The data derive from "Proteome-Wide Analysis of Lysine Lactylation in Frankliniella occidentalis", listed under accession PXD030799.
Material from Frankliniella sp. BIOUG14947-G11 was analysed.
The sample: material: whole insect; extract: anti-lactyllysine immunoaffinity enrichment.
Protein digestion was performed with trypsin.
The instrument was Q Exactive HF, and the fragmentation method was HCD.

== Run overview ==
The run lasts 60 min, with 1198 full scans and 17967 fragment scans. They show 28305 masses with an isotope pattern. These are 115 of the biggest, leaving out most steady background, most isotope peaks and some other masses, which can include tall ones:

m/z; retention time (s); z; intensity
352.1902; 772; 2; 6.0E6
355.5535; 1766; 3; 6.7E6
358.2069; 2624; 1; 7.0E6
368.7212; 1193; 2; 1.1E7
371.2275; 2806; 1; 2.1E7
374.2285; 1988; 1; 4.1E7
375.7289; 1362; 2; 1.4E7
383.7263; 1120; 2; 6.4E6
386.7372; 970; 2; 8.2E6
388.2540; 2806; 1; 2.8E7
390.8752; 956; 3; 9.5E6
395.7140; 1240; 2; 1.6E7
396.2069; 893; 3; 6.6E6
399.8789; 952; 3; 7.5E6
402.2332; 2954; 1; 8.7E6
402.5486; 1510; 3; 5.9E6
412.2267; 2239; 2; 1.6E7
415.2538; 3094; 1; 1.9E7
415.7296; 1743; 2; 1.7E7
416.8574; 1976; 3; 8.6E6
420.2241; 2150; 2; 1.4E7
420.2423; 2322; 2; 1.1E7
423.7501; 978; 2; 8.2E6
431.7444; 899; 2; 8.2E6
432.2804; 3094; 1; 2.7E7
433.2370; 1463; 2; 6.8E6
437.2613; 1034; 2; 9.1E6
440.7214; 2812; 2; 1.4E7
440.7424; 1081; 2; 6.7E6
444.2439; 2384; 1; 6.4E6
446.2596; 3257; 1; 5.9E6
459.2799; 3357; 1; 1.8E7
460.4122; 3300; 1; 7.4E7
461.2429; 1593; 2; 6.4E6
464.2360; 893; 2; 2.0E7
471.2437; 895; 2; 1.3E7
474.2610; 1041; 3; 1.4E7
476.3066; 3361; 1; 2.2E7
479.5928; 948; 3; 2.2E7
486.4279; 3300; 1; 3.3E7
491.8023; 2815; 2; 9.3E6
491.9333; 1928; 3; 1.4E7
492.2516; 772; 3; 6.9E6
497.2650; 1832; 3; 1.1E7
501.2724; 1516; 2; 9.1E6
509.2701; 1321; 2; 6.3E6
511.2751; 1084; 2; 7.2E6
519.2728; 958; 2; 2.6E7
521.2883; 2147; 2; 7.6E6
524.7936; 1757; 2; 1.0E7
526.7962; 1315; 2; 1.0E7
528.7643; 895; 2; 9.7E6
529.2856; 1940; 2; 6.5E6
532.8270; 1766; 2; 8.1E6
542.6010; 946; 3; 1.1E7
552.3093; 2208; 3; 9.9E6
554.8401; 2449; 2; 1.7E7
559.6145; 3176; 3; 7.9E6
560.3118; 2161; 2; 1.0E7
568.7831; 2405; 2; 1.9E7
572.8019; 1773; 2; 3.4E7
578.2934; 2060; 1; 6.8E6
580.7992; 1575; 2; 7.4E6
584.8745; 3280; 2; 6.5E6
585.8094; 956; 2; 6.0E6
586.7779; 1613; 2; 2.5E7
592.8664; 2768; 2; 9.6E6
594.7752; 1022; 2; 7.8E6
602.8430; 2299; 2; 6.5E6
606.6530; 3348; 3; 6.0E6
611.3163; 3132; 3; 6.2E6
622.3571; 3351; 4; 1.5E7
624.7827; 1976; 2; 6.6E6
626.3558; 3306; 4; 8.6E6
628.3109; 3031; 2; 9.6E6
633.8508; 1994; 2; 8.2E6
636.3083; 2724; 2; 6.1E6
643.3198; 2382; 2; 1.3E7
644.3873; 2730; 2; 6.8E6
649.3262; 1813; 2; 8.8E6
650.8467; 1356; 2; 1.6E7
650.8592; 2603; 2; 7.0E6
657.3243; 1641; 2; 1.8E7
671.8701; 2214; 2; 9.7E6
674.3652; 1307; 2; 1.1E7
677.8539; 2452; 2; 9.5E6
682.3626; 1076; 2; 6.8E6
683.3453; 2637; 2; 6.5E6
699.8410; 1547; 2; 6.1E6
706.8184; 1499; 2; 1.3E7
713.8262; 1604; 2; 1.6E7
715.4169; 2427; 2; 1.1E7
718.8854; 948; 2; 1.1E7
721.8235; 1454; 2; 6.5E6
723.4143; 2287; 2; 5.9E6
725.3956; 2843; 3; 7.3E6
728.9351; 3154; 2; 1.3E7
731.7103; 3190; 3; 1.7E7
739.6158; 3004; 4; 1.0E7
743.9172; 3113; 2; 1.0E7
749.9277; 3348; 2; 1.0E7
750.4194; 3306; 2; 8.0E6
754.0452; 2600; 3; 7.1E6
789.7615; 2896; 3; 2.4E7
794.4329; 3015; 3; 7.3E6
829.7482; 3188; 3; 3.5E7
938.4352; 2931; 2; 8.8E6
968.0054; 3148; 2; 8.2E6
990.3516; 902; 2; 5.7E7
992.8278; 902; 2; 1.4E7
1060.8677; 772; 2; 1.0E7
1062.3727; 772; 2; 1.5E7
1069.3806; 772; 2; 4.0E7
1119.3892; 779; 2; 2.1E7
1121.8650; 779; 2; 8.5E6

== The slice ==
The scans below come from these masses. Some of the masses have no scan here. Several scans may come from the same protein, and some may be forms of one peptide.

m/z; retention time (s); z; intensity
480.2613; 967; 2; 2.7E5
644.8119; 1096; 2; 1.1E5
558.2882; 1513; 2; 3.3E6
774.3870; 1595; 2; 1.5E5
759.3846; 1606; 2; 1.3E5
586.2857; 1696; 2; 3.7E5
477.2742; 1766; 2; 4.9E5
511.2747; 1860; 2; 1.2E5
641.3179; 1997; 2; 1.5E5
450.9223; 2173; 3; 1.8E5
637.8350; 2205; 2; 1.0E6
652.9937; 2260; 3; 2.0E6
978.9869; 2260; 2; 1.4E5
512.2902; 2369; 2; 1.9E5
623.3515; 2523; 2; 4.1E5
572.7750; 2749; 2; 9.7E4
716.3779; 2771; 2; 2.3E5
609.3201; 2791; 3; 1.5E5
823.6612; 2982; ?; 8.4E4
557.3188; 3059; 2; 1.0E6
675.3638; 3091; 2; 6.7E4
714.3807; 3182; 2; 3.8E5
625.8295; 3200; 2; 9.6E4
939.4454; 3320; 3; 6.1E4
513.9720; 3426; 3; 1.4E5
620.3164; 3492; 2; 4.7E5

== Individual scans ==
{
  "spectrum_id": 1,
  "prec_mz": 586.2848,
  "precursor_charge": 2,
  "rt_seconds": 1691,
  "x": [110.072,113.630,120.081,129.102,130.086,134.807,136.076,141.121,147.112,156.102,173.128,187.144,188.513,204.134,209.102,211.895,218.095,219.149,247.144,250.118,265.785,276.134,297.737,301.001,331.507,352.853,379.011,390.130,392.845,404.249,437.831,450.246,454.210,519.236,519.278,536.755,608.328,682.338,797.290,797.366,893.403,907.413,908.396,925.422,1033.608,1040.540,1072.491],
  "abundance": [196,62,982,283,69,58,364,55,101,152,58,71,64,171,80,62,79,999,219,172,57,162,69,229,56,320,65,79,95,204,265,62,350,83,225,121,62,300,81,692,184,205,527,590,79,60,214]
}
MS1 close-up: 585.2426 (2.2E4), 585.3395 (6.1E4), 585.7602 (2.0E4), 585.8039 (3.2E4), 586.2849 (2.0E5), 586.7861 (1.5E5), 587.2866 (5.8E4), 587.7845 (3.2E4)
Interpreted peaks: 147.112 -> y(1) +K, 204.134 -> y(2) +G, 404.249 -> y(3) +K[+72.0211], 519.278 -> y(4) +D, 682.338 -> y(5) +Y, 797.366 -> y(6) +D, 925.422 -> y(7) +Q, 1072.491 -> y(8) +F, 536.755 -> y(8) 2+, 247.144 -> b(2) +VF, 129.102 -> y(1)-H2O, 130.086 -> y(1)-NH3, 907.413 -> y(7)-H2O, 908.396 -> y(7)-NH3, 454.210 -> y(7)-H2O 2+, 219.149 -> a(2), 276.134 -> internal-FQ, 120.081 -> Imm-F, 136.076 -> Imm-Y
Best candidate: VFQDYDK[+72.0211]GK - 90%

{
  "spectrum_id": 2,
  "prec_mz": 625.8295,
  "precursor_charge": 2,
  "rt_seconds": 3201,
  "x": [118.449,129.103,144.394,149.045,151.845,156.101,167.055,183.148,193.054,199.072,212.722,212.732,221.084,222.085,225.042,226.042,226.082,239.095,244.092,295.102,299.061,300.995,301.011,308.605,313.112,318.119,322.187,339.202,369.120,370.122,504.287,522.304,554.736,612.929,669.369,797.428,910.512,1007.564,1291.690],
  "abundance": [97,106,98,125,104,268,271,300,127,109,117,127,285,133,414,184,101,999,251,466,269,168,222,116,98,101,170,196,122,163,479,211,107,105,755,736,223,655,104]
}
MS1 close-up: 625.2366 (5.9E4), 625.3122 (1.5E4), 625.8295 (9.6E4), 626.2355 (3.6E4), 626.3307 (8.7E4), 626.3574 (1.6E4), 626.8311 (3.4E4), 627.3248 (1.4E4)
Interpreted peaks: 322.187 -> y(2) +FR, 522.304 -> y(3) +K[+72.0211], 669.369 -> y(4) +F, 797.428 -> y(5) +Q, 910.512 -> y(6) +L, 1007.564 -> y(7) +P, 504.287 -> y(7) 2+, 244.092 -> b(2) +EN, 226.082 -> b(2)-H2O, 339.202 -> internal-PLQ
Best candidate: ENPLQFK[+72.0211]FR - 90%

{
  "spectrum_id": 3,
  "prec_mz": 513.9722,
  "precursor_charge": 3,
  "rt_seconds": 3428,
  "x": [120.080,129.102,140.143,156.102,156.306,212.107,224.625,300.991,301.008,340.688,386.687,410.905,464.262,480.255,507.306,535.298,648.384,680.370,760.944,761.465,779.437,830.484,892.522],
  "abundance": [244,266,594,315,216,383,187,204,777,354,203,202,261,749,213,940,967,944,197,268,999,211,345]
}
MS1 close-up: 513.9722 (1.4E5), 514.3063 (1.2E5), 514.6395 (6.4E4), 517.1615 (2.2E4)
Interpreted peaks: 480.255 -> y(4), 680.370 -> y(5) +K[+72.0211], 340.688 -> y(5) 2+, 779.437 -> y(6) +V, 892.522 -> y(7) +I, 464.262 -> b(5), 535.298 -> b(6) +A, 648.384 -> b(7) +I, 761.465 -> b(8) +I, 507.306 -> a(6), 120.080 -> Imm-F
Best candidate: HLGGVAIIVK[+72.0211]SFAR - 40% or other - 60%

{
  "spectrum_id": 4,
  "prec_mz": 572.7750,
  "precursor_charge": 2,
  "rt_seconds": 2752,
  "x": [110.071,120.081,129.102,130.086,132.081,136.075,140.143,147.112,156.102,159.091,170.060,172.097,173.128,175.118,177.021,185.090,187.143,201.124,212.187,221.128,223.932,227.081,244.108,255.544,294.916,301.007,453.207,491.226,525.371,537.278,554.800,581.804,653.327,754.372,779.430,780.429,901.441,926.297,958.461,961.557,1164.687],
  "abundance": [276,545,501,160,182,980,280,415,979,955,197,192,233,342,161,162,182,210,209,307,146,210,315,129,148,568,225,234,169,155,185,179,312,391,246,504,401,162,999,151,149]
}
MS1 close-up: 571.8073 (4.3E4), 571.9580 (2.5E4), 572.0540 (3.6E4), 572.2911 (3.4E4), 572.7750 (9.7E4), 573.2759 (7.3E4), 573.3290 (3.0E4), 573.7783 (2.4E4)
Interpreted peaks: 175.118 -> y(1) +R, 453.207 -> y(3) +YD, 653.327 -> y(4) +K[+72.0211], 754.372 -> y(5) +T, 901.441 -> y(6) +F, 958.461 -> y(7) +G, 244.108 -> b(2) +WG, 120.081 -> Imm-F, 136.075 -> Imm-Y, 159.091 -> Imm-W
Best candidate: WGFTK[+72.0211]YDR - 90%

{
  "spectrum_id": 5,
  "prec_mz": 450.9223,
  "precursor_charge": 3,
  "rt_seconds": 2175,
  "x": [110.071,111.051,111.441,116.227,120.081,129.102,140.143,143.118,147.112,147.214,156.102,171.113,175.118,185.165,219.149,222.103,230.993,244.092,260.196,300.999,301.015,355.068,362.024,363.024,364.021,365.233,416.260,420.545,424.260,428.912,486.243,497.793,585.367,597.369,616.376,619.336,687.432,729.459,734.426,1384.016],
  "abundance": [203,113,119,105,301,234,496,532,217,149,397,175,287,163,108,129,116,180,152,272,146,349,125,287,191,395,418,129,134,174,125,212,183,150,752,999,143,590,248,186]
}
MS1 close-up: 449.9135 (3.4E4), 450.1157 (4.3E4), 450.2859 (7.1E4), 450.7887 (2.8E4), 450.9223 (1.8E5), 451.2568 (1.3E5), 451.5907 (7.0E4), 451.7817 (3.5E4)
Interpreted peaks: 147.112 -> y(1) +K, 260.196 -> y(2) +L, 597.369 -> y(4) +K[+72.0211]H, 734.426 -> y(5) +H, 424.260 -> y(6) 2+ +L, 497.793 -> y(7) 2+ +F, 619.336 -> y(10) 2+ +GAD, 171.113 -> b(2) +IG, 129.102 -> y(1)-H2O, 143.118 -> a(2), 244.092 -> internal-GAD, 110.071 -> Imm-H, 120.081 -> Imm-F
Best candidate: IGADFLHK[+72.0211]HLK - 90%

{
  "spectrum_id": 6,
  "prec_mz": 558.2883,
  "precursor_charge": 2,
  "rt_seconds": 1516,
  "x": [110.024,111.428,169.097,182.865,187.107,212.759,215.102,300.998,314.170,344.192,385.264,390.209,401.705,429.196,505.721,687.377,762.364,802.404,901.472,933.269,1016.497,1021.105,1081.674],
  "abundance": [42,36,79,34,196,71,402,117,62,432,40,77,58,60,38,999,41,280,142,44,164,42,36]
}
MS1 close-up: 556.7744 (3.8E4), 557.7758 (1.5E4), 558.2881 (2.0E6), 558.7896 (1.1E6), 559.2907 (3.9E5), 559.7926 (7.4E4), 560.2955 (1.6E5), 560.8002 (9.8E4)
Interpreted peaks: 390.209 -> y(3) +SQR, 687.377 -> y(5) +PK[+72.0211], 344.192 -> y(5) 2+, 802.404 -> y(6) +D, 401.705 -> y(6) 2+, 901.472 -> y(7) +V, 1016.497 -> y(8) +D, 215.102 -> b(2) +VD, 314.170 -> b(3) +V, 429.196 -> b(4) +D, 187.107 -> a(2)
Best candidate: VDVDPK[+72.0211]SQR - 90%

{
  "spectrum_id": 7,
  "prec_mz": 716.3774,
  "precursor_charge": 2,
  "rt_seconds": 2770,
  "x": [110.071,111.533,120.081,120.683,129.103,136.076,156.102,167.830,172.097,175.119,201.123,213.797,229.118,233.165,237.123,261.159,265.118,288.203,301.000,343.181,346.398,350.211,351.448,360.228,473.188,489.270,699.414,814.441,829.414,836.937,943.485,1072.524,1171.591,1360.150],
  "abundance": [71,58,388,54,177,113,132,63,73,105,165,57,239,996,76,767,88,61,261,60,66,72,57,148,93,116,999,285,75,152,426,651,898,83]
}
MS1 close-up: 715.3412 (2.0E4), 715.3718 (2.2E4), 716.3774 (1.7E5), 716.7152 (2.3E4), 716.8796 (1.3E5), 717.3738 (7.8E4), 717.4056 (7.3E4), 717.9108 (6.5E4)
Interpreted peaks: 175.119 -> y(1) +R, 288.203 -> y(2) +L, 699.414 -> y(5) +PNK[+72.0211], 350.211 -> y(5) 2+, 814.441 -> y(6) +D, 943.485 -> y(7) +E, 1072.524 -> y(8) +E, 1171.591 -> y(9) +V, 261.159 -> b(2) +FI, 360.228 -> b(3) +V, 489.270 -> b(4) +E, 233.165 -> a(2), 201.123 -> internal-VE-CO, 229.118 -> internal-VE, 473.188 -> internal-VEED, 120.081 -> Imm-F
Best candidate: FIVEEDPNK[+72.0211]LR - 90%

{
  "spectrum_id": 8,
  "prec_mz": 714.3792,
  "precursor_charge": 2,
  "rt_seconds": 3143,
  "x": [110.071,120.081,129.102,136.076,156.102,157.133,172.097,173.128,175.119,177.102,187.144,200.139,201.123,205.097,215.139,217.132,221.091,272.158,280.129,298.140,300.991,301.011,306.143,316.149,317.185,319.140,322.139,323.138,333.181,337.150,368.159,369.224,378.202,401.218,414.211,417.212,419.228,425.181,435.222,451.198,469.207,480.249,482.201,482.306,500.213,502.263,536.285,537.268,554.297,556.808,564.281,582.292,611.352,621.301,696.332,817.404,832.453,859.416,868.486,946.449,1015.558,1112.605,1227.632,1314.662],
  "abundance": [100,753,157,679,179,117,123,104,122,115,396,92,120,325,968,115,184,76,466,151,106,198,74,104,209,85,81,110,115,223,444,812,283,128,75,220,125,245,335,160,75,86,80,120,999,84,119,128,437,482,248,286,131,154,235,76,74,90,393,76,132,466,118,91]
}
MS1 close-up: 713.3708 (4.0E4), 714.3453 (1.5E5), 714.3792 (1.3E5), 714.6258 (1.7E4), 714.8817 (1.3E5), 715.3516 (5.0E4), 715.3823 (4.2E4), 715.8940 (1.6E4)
Interpreted peaks: 175.119 -> y(1) +R, 369.224 -> y(3) +PP, 482.306 -> y(4) +L, 611.352 -> y(5) +E, 868.486 -> y(7) +GK[+72.0211], 1015.558 -> y(8) +F, 1112.605 -> y(9) +P, 556.808 -> y(9) 2+, 1227.632 -> y(10) +D, 1314.662 -> y(11) +S, 201.123 -> b(2) +LS, 316.149 -> b(3) +D, 817.404 -> b(7), 946.449 -> b(8) +E, 298.140 -> b(3)-H2O, 173.128 -> a(2), 502.263 -> internal-PFGK[+72.0211], 120.081 -> Imm-F
Best candidate: LSDPFGK[+72.0211]ELPPR - 90%

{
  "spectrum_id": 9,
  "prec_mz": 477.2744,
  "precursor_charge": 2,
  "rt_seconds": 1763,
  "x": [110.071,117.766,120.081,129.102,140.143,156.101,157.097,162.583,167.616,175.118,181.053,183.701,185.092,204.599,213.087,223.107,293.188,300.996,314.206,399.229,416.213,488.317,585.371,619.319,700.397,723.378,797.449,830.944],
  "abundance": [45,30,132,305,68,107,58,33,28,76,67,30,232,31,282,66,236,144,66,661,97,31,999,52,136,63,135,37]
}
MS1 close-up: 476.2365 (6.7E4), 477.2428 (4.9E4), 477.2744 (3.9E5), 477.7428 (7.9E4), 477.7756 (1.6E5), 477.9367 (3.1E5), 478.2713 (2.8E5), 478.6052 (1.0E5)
Interpreted peaks: 175.118 -> y(1) +R, 488.317 -> y(3) +K[+72.0211]I, 585.371 -> y(4) +P, 293.188 -> y(4) 2+, 700.397 -> y(5) +D, 797.449 -> y(6) +P, 399.229 -> y(6) 2+, 157.097 -> b(2) +GV, 129.102 -> a(2), 185.092 -> internal-PD-CO, 213.087 -> internal-PD, 314.206 -> internal-K[+72.0211]I
Best candidate: GVPDPK[+72.0211]IR - 90%

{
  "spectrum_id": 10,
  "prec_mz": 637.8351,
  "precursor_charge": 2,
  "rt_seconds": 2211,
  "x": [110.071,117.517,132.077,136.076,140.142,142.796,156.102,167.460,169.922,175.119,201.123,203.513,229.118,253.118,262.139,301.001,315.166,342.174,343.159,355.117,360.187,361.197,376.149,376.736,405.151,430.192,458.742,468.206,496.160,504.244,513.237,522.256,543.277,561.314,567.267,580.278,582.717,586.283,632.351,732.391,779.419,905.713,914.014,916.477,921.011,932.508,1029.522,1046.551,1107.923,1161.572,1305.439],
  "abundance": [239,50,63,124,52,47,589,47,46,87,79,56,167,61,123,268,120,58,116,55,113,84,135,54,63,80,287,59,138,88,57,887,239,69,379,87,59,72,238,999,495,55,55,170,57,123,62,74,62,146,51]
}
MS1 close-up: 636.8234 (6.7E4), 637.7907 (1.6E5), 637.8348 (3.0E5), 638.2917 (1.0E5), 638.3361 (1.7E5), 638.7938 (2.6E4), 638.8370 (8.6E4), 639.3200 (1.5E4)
Interpreted peaks: 262.139 -> y(2) +DK, 522.256 -> y(4) +PY, 732.391 -> y(6) +PL, 932.508 -> y(7) +K[+72.0211], 1046.551 -> y(8) +N, 1161.572 -> y(9) +D, 229.118 -> b(2) +LD, 343.159 -> b(3) +N, 543.277 -> b(4) +K[+72.0211], 504.244 -> y(4)-H2O, 1029.522 -> y(8)-NH3, 201.123 -> a(2), 315.166 -> a(3), 376.149 -> internal-PYD, 430.192 -> internal-DNK[+72.0211], 586.283 -> internal-PLPYD, 136.076 -> Imm-Y
Best candidate: LDNK[+72.0211]PLPYDK - 90%

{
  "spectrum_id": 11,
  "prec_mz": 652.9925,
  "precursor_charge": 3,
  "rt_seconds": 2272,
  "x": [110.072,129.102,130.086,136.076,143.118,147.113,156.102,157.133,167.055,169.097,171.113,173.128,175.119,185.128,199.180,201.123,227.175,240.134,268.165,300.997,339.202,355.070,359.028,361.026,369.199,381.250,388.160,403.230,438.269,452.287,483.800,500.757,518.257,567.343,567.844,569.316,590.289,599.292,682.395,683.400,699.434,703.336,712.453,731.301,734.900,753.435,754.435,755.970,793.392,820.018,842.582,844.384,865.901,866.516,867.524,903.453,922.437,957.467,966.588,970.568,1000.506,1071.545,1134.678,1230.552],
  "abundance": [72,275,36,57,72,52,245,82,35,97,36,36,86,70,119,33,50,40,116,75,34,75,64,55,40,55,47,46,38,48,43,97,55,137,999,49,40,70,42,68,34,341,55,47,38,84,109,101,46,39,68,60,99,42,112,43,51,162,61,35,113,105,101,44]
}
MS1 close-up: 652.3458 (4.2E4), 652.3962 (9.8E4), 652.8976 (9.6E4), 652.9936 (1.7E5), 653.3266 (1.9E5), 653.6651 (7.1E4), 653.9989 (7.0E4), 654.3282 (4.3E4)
Interpreted peaks: 175.119 -> y(1) +R, 403.230 -> y(3) +VE, 518.257 -> y(4) +D, 703.336 -> y(6) +GQ, 903.453 -> y(7) +K[+72.0211], 1000.506 -> y(8) +P, 500.757 -> y(8) 2+, 1230.552 -> y(10) +DD, 865.901 -> y(14) 2+, 922.437 -> y(15) 2+ +L, 227.175 -> b(2) +IL, 957.467 -> b(8), 199.180 -> a(2), 388.160 -> internal-YSH, 110.072 -> Imm-H, 136.076 -> Imm-Y
Best candidate: ILYSHLDDPK[+72.0211]GQDVER - 90%

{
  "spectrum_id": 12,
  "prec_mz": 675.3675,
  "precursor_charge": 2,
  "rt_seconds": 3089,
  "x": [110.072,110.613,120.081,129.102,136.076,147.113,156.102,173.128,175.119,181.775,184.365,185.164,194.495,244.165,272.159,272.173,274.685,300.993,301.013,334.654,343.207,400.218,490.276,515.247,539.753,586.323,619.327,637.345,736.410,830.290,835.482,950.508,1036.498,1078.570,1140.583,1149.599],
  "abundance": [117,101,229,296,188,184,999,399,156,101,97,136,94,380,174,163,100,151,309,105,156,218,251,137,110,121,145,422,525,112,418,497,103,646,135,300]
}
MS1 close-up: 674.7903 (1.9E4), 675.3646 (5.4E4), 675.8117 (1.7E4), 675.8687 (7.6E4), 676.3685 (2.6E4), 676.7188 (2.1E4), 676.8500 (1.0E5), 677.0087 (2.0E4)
Interpreted peaks: 175.119 -> y(1) +R, 272.173 -> y(2) +P, 343.207 -> y(3) +A, 490.276 -> y(4) +F, 637.345 -> y(5) +F, 736.410 -> y(6) +V, 835.482 -> y(7) +V, 950.508 -> y(8) +D, 1149.599 -> y(10) +AQ, 272.159 -> b(2) +K[+72.0211]A, 400.218 -> b(3) +Q, 515.247 -> b(4) +D, 1078.570 -> b(9), 173.128 -> a(1), 244.165 -> a(2), 120.081 -> Imm-F
Best candidate: K[+72.0211]AQDVVFFAPR - 90%

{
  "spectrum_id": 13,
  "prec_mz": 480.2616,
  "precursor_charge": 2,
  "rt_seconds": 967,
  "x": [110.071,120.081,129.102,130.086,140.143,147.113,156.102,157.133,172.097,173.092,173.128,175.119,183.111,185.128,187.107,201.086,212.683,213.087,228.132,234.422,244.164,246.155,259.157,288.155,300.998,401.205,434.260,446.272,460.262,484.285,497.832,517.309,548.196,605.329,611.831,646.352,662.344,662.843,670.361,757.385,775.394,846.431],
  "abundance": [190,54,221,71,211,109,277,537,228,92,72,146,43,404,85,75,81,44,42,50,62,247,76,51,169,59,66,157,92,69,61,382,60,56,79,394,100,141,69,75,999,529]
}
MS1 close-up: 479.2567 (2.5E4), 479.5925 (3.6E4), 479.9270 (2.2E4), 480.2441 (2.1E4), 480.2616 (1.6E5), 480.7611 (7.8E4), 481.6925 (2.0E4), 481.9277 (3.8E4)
Interpreted peaks: 175.119 -> y(1) +R, 246.155 -> y(2) +A, 446.272 -> y(3) +K[+72.0211], 517.309 -> y(4) +A, 259.157 -> y(4) 2+, 646.352 -> y(5) +E, 775.394 -> y(6) +E, 846.431 -> y(7) +A, 185.128 -> b(2) +LA, 757.385 -> y(6)-H2O, 157.133 -> a(2), 173.092 -> internal-AE-CO, 201.086 -> internal-AE, 401.205 -> internal-EAK[+72.0211]
Best candidate: LAEEAK[+72.0211]AR - 90%

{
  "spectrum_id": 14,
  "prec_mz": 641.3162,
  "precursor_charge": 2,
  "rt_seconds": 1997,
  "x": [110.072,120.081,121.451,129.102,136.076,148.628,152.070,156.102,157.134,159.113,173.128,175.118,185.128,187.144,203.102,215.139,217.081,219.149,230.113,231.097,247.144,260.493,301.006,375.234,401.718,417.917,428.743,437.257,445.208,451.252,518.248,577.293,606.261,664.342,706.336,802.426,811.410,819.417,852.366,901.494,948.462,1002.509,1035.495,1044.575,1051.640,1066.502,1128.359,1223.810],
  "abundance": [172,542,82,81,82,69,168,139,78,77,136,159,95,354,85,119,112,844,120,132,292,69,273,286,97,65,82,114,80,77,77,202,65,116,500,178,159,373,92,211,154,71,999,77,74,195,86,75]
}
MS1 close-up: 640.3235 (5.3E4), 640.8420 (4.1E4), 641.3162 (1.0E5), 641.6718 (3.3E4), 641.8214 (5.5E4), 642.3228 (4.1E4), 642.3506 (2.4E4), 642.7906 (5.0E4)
Interpreted peaks: 175.118 -> y(1) +R, 375.234 -> y(2) +K[+72.0211], 577.293 -> y(4) +SD, 706.336 -> y(5) +E, 819.417 -> y(6) +I, 948.462 -> y(7) +E, 1035.495 -> y(8) +S, 518.248 -> y(8) 2+, 247.144 -> b(2) +FV, 445.208 -> b(4)-H2O, 219.149 -> a(2), 217.081 -> internal-SE, 120.081 -> Imm-F
Best candidate: FVSEIESDK[+72.0211]R - 90%

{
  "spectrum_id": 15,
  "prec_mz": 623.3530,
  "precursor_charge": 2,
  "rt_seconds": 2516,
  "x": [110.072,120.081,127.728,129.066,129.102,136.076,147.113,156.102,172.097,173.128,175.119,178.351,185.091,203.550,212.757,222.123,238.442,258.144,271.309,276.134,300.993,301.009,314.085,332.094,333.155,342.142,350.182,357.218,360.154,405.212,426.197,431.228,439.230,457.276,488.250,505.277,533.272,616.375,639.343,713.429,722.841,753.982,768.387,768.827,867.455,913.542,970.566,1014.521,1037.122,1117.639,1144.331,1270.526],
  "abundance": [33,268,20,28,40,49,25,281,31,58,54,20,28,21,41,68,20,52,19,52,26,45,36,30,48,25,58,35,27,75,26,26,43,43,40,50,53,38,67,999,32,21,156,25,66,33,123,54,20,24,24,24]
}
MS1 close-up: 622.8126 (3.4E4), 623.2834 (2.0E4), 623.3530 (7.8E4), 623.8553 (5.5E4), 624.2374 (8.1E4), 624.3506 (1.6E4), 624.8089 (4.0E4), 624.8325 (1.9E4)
Interpreted peaks: 175.119 -> y(1) +R, 616.375 -> y(6), 713.429 -> y(7) +P, 357.218 -> y(7) 2+, 913.542 -> y(8) +K[+72.0211], 457.276 -> y(8) 2+, 970.566 -> y(9) +G, 1117.639 -> y(10) +F, 129.066 -> b(2) +GA, 276.134 -> b(3) +F, 333.155 -> b(4) +G, 533.272 -> b(5) +K[+72.0211], 505.277 -> a(5), 258.144 -> internal-GK[+72.0211], 405.212 -> internal-FGK[+72.0211], 120.081 -> Imm-F
Best candidate: GAFGK[+72.0211]PLGTVAR - 90%

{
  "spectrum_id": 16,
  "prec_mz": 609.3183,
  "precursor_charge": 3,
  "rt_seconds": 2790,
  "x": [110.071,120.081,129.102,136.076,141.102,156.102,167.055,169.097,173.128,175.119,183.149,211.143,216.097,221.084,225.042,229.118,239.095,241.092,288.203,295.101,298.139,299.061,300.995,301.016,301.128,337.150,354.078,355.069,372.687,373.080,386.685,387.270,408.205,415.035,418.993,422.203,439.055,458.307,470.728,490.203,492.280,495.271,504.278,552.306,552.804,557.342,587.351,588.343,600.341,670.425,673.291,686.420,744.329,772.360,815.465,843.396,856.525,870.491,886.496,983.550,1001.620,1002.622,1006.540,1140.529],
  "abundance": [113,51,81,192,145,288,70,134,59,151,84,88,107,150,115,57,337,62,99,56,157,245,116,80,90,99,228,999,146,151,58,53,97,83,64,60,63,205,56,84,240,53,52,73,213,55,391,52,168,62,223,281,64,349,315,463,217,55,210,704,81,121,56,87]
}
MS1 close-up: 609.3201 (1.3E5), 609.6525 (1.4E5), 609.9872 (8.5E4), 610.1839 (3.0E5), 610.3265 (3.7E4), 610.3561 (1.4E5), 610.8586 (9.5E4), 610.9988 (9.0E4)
Interpreted peaks: 175.119 -> y(1) +R, 288.203 -> y(2) +L, 387.270 -> y(3) +V, 458.307 -> y(4) +A, 587.351 -> y(5) +E, 686.420 -> y(6) +V, 815.465 -> y(7) +E, 886.496 -> y(8) +A, 983.550 -> y(9) +P, 492.280 -> y(9) 2+, 301.128 -> b(2) +YH, 673.291 -> b(5) +GDK[+72.0211], 337.150 -> b(5) 2+, 772.360 -> b(6) +V, 386.685 -> b(6) 2+, 843.396 -> b(7) +A, 422.203 -> b(7) 2+, 470.728 -> b(8) 2+ +P, 1140.529 -> b(10) +AE, 141.102 -> internal-AP-CO, 169.097 -> internal-AP, 229.118 -> internal-EV, 298.139 -> internal-PAE, 110.071 -> Imm-H, 136.076 -> Imm-Y
Best candidate: YHGDK[+72.0211]VAPAEVEAVLR - 90%

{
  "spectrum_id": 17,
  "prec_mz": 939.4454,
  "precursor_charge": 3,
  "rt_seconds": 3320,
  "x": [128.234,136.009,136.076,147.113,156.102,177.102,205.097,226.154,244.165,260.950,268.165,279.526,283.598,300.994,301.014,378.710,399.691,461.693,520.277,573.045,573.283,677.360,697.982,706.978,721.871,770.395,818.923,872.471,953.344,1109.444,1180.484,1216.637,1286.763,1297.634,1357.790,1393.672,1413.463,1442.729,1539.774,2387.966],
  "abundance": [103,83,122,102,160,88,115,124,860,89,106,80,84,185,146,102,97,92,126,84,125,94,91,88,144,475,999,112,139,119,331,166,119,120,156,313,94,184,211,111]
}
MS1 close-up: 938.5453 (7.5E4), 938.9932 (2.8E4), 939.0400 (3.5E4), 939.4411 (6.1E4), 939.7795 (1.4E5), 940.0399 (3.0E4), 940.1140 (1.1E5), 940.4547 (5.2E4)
Interpreted peaks: 147.113 -> y(1) +K, 244.165 -> y(2) +P, 573.283 -> y(5) +DVD, 872.471 -> y(7) +K[+72.0211]V, 1216.637 -> y(11), 1442.729 -> y(13) +PE, 721.871 -> y(13) 2+, 1539.774 -> y(14) +P, 770.395 -> y(14) 2+, 818.923 -> y(15) 2+ +P, 205.097 -> b(2) +GF, 1109.444 -> b(10), 1180.484 -> b(11) +A, 226.154 -> y(2)-H2O, 177.102 -> a(2), 136.076 -> Imm-Y
Best candidate: GFDPGENTYQAPPPEGSSLK[+72.0211]VDVDPK - 35% or other - 65%

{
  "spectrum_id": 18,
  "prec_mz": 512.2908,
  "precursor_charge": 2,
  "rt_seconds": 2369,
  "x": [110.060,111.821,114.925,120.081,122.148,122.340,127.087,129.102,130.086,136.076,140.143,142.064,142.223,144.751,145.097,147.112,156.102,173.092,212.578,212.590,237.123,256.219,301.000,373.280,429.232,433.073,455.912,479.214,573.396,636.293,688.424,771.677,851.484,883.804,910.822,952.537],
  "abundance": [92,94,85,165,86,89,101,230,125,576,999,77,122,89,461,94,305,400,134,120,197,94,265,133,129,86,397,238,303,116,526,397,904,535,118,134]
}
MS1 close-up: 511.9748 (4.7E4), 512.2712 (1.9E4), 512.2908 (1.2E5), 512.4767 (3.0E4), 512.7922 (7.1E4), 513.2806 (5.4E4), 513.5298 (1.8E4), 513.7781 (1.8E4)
Interpreted peaks: 147.112 -> y(1) +K, 373.280 -> y(3) +LL, 573.396 -> y(4) +K[+72.0211], 688.424 -> y(5) +D, 851.484 -> y(6) +Y, 952.537 -> y(7) +T, 173.092 -> b(2) +AT, 129.102 -> y(1)-H2O, 130.086 -> y(1)-NH3, 145.097 -> a(2), 429.232 -> internal-DK[+72.0211]L, 479.214 -> internal-YDK[+72.0211], 136.076 -> Imm-Y
Best candidate: ATYDK[+72.0211]LLK - 90%

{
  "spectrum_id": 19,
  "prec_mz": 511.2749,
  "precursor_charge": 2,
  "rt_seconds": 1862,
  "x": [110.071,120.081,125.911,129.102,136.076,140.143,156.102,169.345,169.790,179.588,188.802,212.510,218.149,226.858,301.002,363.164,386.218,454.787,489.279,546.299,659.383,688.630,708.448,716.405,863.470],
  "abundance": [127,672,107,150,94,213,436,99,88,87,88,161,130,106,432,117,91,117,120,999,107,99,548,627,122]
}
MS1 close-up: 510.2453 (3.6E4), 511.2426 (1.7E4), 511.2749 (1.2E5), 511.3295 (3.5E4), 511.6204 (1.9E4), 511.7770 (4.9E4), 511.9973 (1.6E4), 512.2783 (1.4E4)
Interpreted peaks: 489.279 -> y(4), 546.299 -> y(5) +G, 659.383 -> y(6) +I, 716.405 -> y(7) +G, 863.470 -> y(8) +F, 363.164 -> b(4), 120.081 -> Imm-F
Best candidate: TGFGIGGGK[+72.0211]R - 90%

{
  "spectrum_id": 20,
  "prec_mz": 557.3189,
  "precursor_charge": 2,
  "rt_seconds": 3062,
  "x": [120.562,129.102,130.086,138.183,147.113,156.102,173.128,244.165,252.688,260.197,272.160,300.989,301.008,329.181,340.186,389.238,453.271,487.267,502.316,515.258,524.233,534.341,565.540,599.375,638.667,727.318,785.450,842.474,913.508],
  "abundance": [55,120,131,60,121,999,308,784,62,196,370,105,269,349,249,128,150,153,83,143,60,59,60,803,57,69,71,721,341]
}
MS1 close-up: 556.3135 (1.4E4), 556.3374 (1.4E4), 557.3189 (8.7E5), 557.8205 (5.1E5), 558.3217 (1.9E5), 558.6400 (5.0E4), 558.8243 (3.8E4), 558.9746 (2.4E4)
Interpreted peaks: 147.113 -> y(1) +K, 260.197 -> y(2) +I, 389.238 -> y(3) +E, 502.316 -> y(4) +L, 599.375 -> y(5) +P, 785.450 -> y(6) +W, 842.474 -> y(7) +G, 913.508 -> y(8) +A, 272.160 -> b(2) +K[+72.0211]A, 329.181 -> b(3) +G, 515.258 -> b(4) +W, 129.102 -> y(1)-H2O, 130.086 -> y(1)-NH3, 173.128 -> a(1), 244.165 -> a(2), 487.267 -> a(4), 340.186 -> internal-PLE, 453.271 -> internal-PLEI
Best candidate: K[+72.0211]AGWPLEIK - 90%

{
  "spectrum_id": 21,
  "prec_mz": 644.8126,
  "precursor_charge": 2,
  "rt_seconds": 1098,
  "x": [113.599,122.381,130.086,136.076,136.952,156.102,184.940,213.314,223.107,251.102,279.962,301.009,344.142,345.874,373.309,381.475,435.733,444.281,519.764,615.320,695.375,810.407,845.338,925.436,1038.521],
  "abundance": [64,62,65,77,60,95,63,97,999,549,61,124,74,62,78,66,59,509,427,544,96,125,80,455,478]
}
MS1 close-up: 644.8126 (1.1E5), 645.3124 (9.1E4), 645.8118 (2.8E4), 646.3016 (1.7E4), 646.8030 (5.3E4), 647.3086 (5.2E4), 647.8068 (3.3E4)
Interpreted peaks: 444.281 -> y(3) +PK[+72.0211]K, 810.407 -> y(6) +DNH, 925.436 -> y(7) +D, 1038.521 -> y(8) +L, 519.764 -> y(8) 2+, 251.102 -> b(2) +SY, 845.338 -> b(7), 130.086 -> y(1)-NH3, 223.107 -> a(2), 344.142 -> internal-LDD, 136.076 -> Imm-Y
Best candidate: SYLDDNHPK[+72.0211]K - 80% or SYLDDNHPKK[+72.0211] - 5%

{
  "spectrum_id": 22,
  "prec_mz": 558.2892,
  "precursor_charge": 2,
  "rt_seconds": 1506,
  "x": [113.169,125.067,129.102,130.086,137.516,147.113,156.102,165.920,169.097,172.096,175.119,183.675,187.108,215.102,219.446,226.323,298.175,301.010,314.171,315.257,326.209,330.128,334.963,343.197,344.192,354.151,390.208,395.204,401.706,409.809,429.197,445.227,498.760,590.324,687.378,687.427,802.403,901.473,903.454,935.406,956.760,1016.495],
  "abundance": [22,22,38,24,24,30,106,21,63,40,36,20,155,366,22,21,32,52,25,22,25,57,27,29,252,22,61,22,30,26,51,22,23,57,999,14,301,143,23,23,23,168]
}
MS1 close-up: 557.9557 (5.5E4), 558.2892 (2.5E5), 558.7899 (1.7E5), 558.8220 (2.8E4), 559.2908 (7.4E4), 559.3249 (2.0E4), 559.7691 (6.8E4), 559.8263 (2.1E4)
The same precursor as scan 6 and at about the same time. Shared peaks include scan 6's b(4), y(3), y(5), y(5) 2+, y(6), y(6) 2+, y(7) and y(8).
Interpreted peaks: 175.119 -> y(1) +R, 390.208 -> y(3) +SQ, 590.324 -> y(4) +K[+72.0211], 687.378 -> y(5) +P, 344.192 -> y(5) 2+, 802.403 -> y(6) +D, 401.706 -> y(6) 2+, 901.473 -> y(7) +V, 1016.495 -> y(8) +D, 215.102 -> b(2) +VD, 314.171 -> b(3) +V, 429.197 -> b(4) +D, 187.108 -> a(2), 298.175 -> internal-PK[+72.0211], 330.128 -> internal-DVD
Best candidate: VDVDPK[+72.0211]SQR - 90%

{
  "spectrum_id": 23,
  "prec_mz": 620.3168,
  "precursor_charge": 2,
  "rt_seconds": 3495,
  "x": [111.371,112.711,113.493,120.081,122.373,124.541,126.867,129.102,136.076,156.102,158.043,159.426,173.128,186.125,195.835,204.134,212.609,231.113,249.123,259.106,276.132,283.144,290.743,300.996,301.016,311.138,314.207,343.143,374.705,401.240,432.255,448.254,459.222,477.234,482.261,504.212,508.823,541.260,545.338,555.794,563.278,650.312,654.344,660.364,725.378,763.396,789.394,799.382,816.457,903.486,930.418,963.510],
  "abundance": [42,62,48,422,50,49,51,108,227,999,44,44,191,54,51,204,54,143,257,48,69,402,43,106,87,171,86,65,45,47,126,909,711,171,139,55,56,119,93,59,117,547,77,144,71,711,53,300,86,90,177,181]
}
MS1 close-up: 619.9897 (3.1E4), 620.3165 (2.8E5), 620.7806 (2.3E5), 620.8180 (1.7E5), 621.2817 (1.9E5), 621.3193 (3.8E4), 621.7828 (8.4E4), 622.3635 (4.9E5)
Interpreted peaks: 204.134 -> y(2) +GK, 448.254 -> y(4) +PF, 563.278 -> y(5) +D, 650.312 -> y(6) +S, 763.396 -> y(7) +L, 963.510 -> y(8) +K[+72.0211], 482.261 -> y(8) 2+, 555.794 -> y(9) 2+ +F, 477.234 -> b(3) +EFK[+72.0211], 129.102 -> y(1)-H2O, 186.125 -> y(2)-H2O, 259.106 -> b(2)-H2O, 459.222 -> b(3)-H2O, 249.123 -> a(2), 314.207 -> internal-K[+72.0211]L, 401.240 -> internal-K[+72.0211]LS, 120.081 -> Imm-F
Best candidate: EFK[+72.0211]LSDPFGK - 90%

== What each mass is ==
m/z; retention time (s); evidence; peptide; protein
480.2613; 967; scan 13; LAEEAK[+72.0211]AR; Adipocyte plasma membrane-associated protein Hemomucin (A0A6J1SQ17)
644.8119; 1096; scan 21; SYLDDNHPK[+72.0211]K (site uncertain); Aspartate aminotransferase (A0A6J1RYE9)
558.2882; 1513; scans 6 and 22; VDVDPK[+72.0211]SQR; Aconitate hydratase, mitochondrial (A0A6J1T3X7)
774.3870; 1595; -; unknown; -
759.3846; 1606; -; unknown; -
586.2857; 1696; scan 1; VFQDYDK[+72.0211]GK; Troponin C, isoallergen Bla g 6.0101 (A0A9C6TYL8)
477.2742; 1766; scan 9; GVPDPK[+72.0211]IR; Large ribosomal subunit protein uL16 (A0A6J1S3U0)
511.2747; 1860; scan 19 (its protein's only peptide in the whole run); TGFGIGGGK[+72.0211]R; Lamin Dm0 (A0A6J1TBE2) (rests on one peptide)
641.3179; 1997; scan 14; FVSEIESDK[+72.0211]R; Phosphotransferase (A0A9C6X311)
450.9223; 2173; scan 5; IGADFLHK[+72.0211]HLK; Aspartate aminotransferase (A0A6J1RYE9)
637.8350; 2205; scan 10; LDNK[+72.0211]PLPYDK; Aconitate hydratase, mitochondrial (A0A6J1T3X7)
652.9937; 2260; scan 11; ILYSHLDDPK[+72.0211]GQDVER; Aconitate hydratase, mitochondrial (A0A6J1T3X7)
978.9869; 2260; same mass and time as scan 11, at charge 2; ILYSHLDDPK[+72.0211]GQDVER; Aconitate hydratase, mitochondrial (A0A6J1T3X7)
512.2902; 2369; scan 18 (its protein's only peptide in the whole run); ATYDK[+72.0211]LLK; 40S ribosomal protein S25 (A0A6J1TN04) (rests on one peptide)
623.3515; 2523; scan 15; GAFGK[+72.0211]PLGTVAR; Large ribosomal subunit protein uL16 (A0A6J1S3U0)
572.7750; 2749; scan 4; WGFTK[+72.0211]YDR; Large ribosomal subunit protein uL16 (A0A6J1S3U0)
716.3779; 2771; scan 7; FIVEEDPNK[+72.0211]LR; Troponin C, isoallergen Bla g 6.0101 (A0A9C6TYL8)
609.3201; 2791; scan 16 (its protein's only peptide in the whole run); YHGDK[+72.0211]VAPAEVEAVLR; Luciferin 4-monooxygenase-like (A0A6J1TDT9) (rests on one peptide)
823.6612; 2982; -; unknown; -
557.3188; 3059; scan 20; K[+72.0211]AGWPLEIK; Aconitate hydratase, mitochondrial (A0A6J1T3X7)
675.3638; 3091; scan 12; K[+72.0211]AQDVVFFAPR; Moesin/ezrin/radixin homolog 1 (A0A6J1TQ33)
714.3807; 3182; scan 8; LSDPFGK[+72.0211]ELPPR; Aconitate hydratase, mitochondrial (A0A6J1T3X7)
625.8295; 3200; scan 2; ENPLQFK[+72.0211]FR; Moesin/ezrin/radixin homolog 1 (A0A6J1TQ33)
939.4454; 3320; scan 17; GFDPGENTYQAPPPEGSSLK[+72.0211]VDVDPK (only a guess); Aconitate hydratase, mitochondrial (A0A6J1T3X7), if the peptide is right
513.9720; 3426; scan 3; HLGGVAIIVK[+72.0211]SFAR (only a guess); Aconitate hydratase, mitochondrial (A0A6J1T3X7), if the peptide is right
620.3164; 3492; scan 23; EFK[+72.0211]LSDPFGK; Aconitate hydratase, mitochondrial (A0A6J1T3X7)

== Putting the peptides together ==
- Scans 1 and 7: 2 peptides of Troponin C, isoallergen Bla g 6.0101 (LOC113206744, A0A9C6TYL8, Frankliniella occidentalis). These scans cover residues 16-24 and 76-86 of its 163 residues.
- Scans 2 and 12: 2 peptides of Moesin/ezrin/radixin homolog 1 (LOC113217228, A0A6J1TQ33, Frankliniella occidentalis). These scans cover residues 73-81 and 263-273 of its 573 residues.
- Scans 4, 9 and 15: 3 peptides of Large ribosomal subunit protein uL16 (LOC113204787, A0A6J1S3U0, Frankliniella occidentalis). These scans cover residues 25-32, 117-128 and 171-178 of its 220 residues.
- Scans 5 and 21: 2 peptides of Aspartate aminotransferase (LOC113203372, A0A6J1RYE9, Frankliniella occidentalis). These scans cover residues 23-32 and 114-124 of its 408 residues.
- Scans 6, 8, 10, 11, 20, 22 and 23: 6 peptides of Aconitate hydratase, mitochondrial (LOC113212980, A0A6J1T3X7, Frankliniella occidentalis). These scans cover residues 42-51, 73-88, 375-383, 526-540 and 561-569 of its 785 residues. Scans 3 and 17 may belong here too.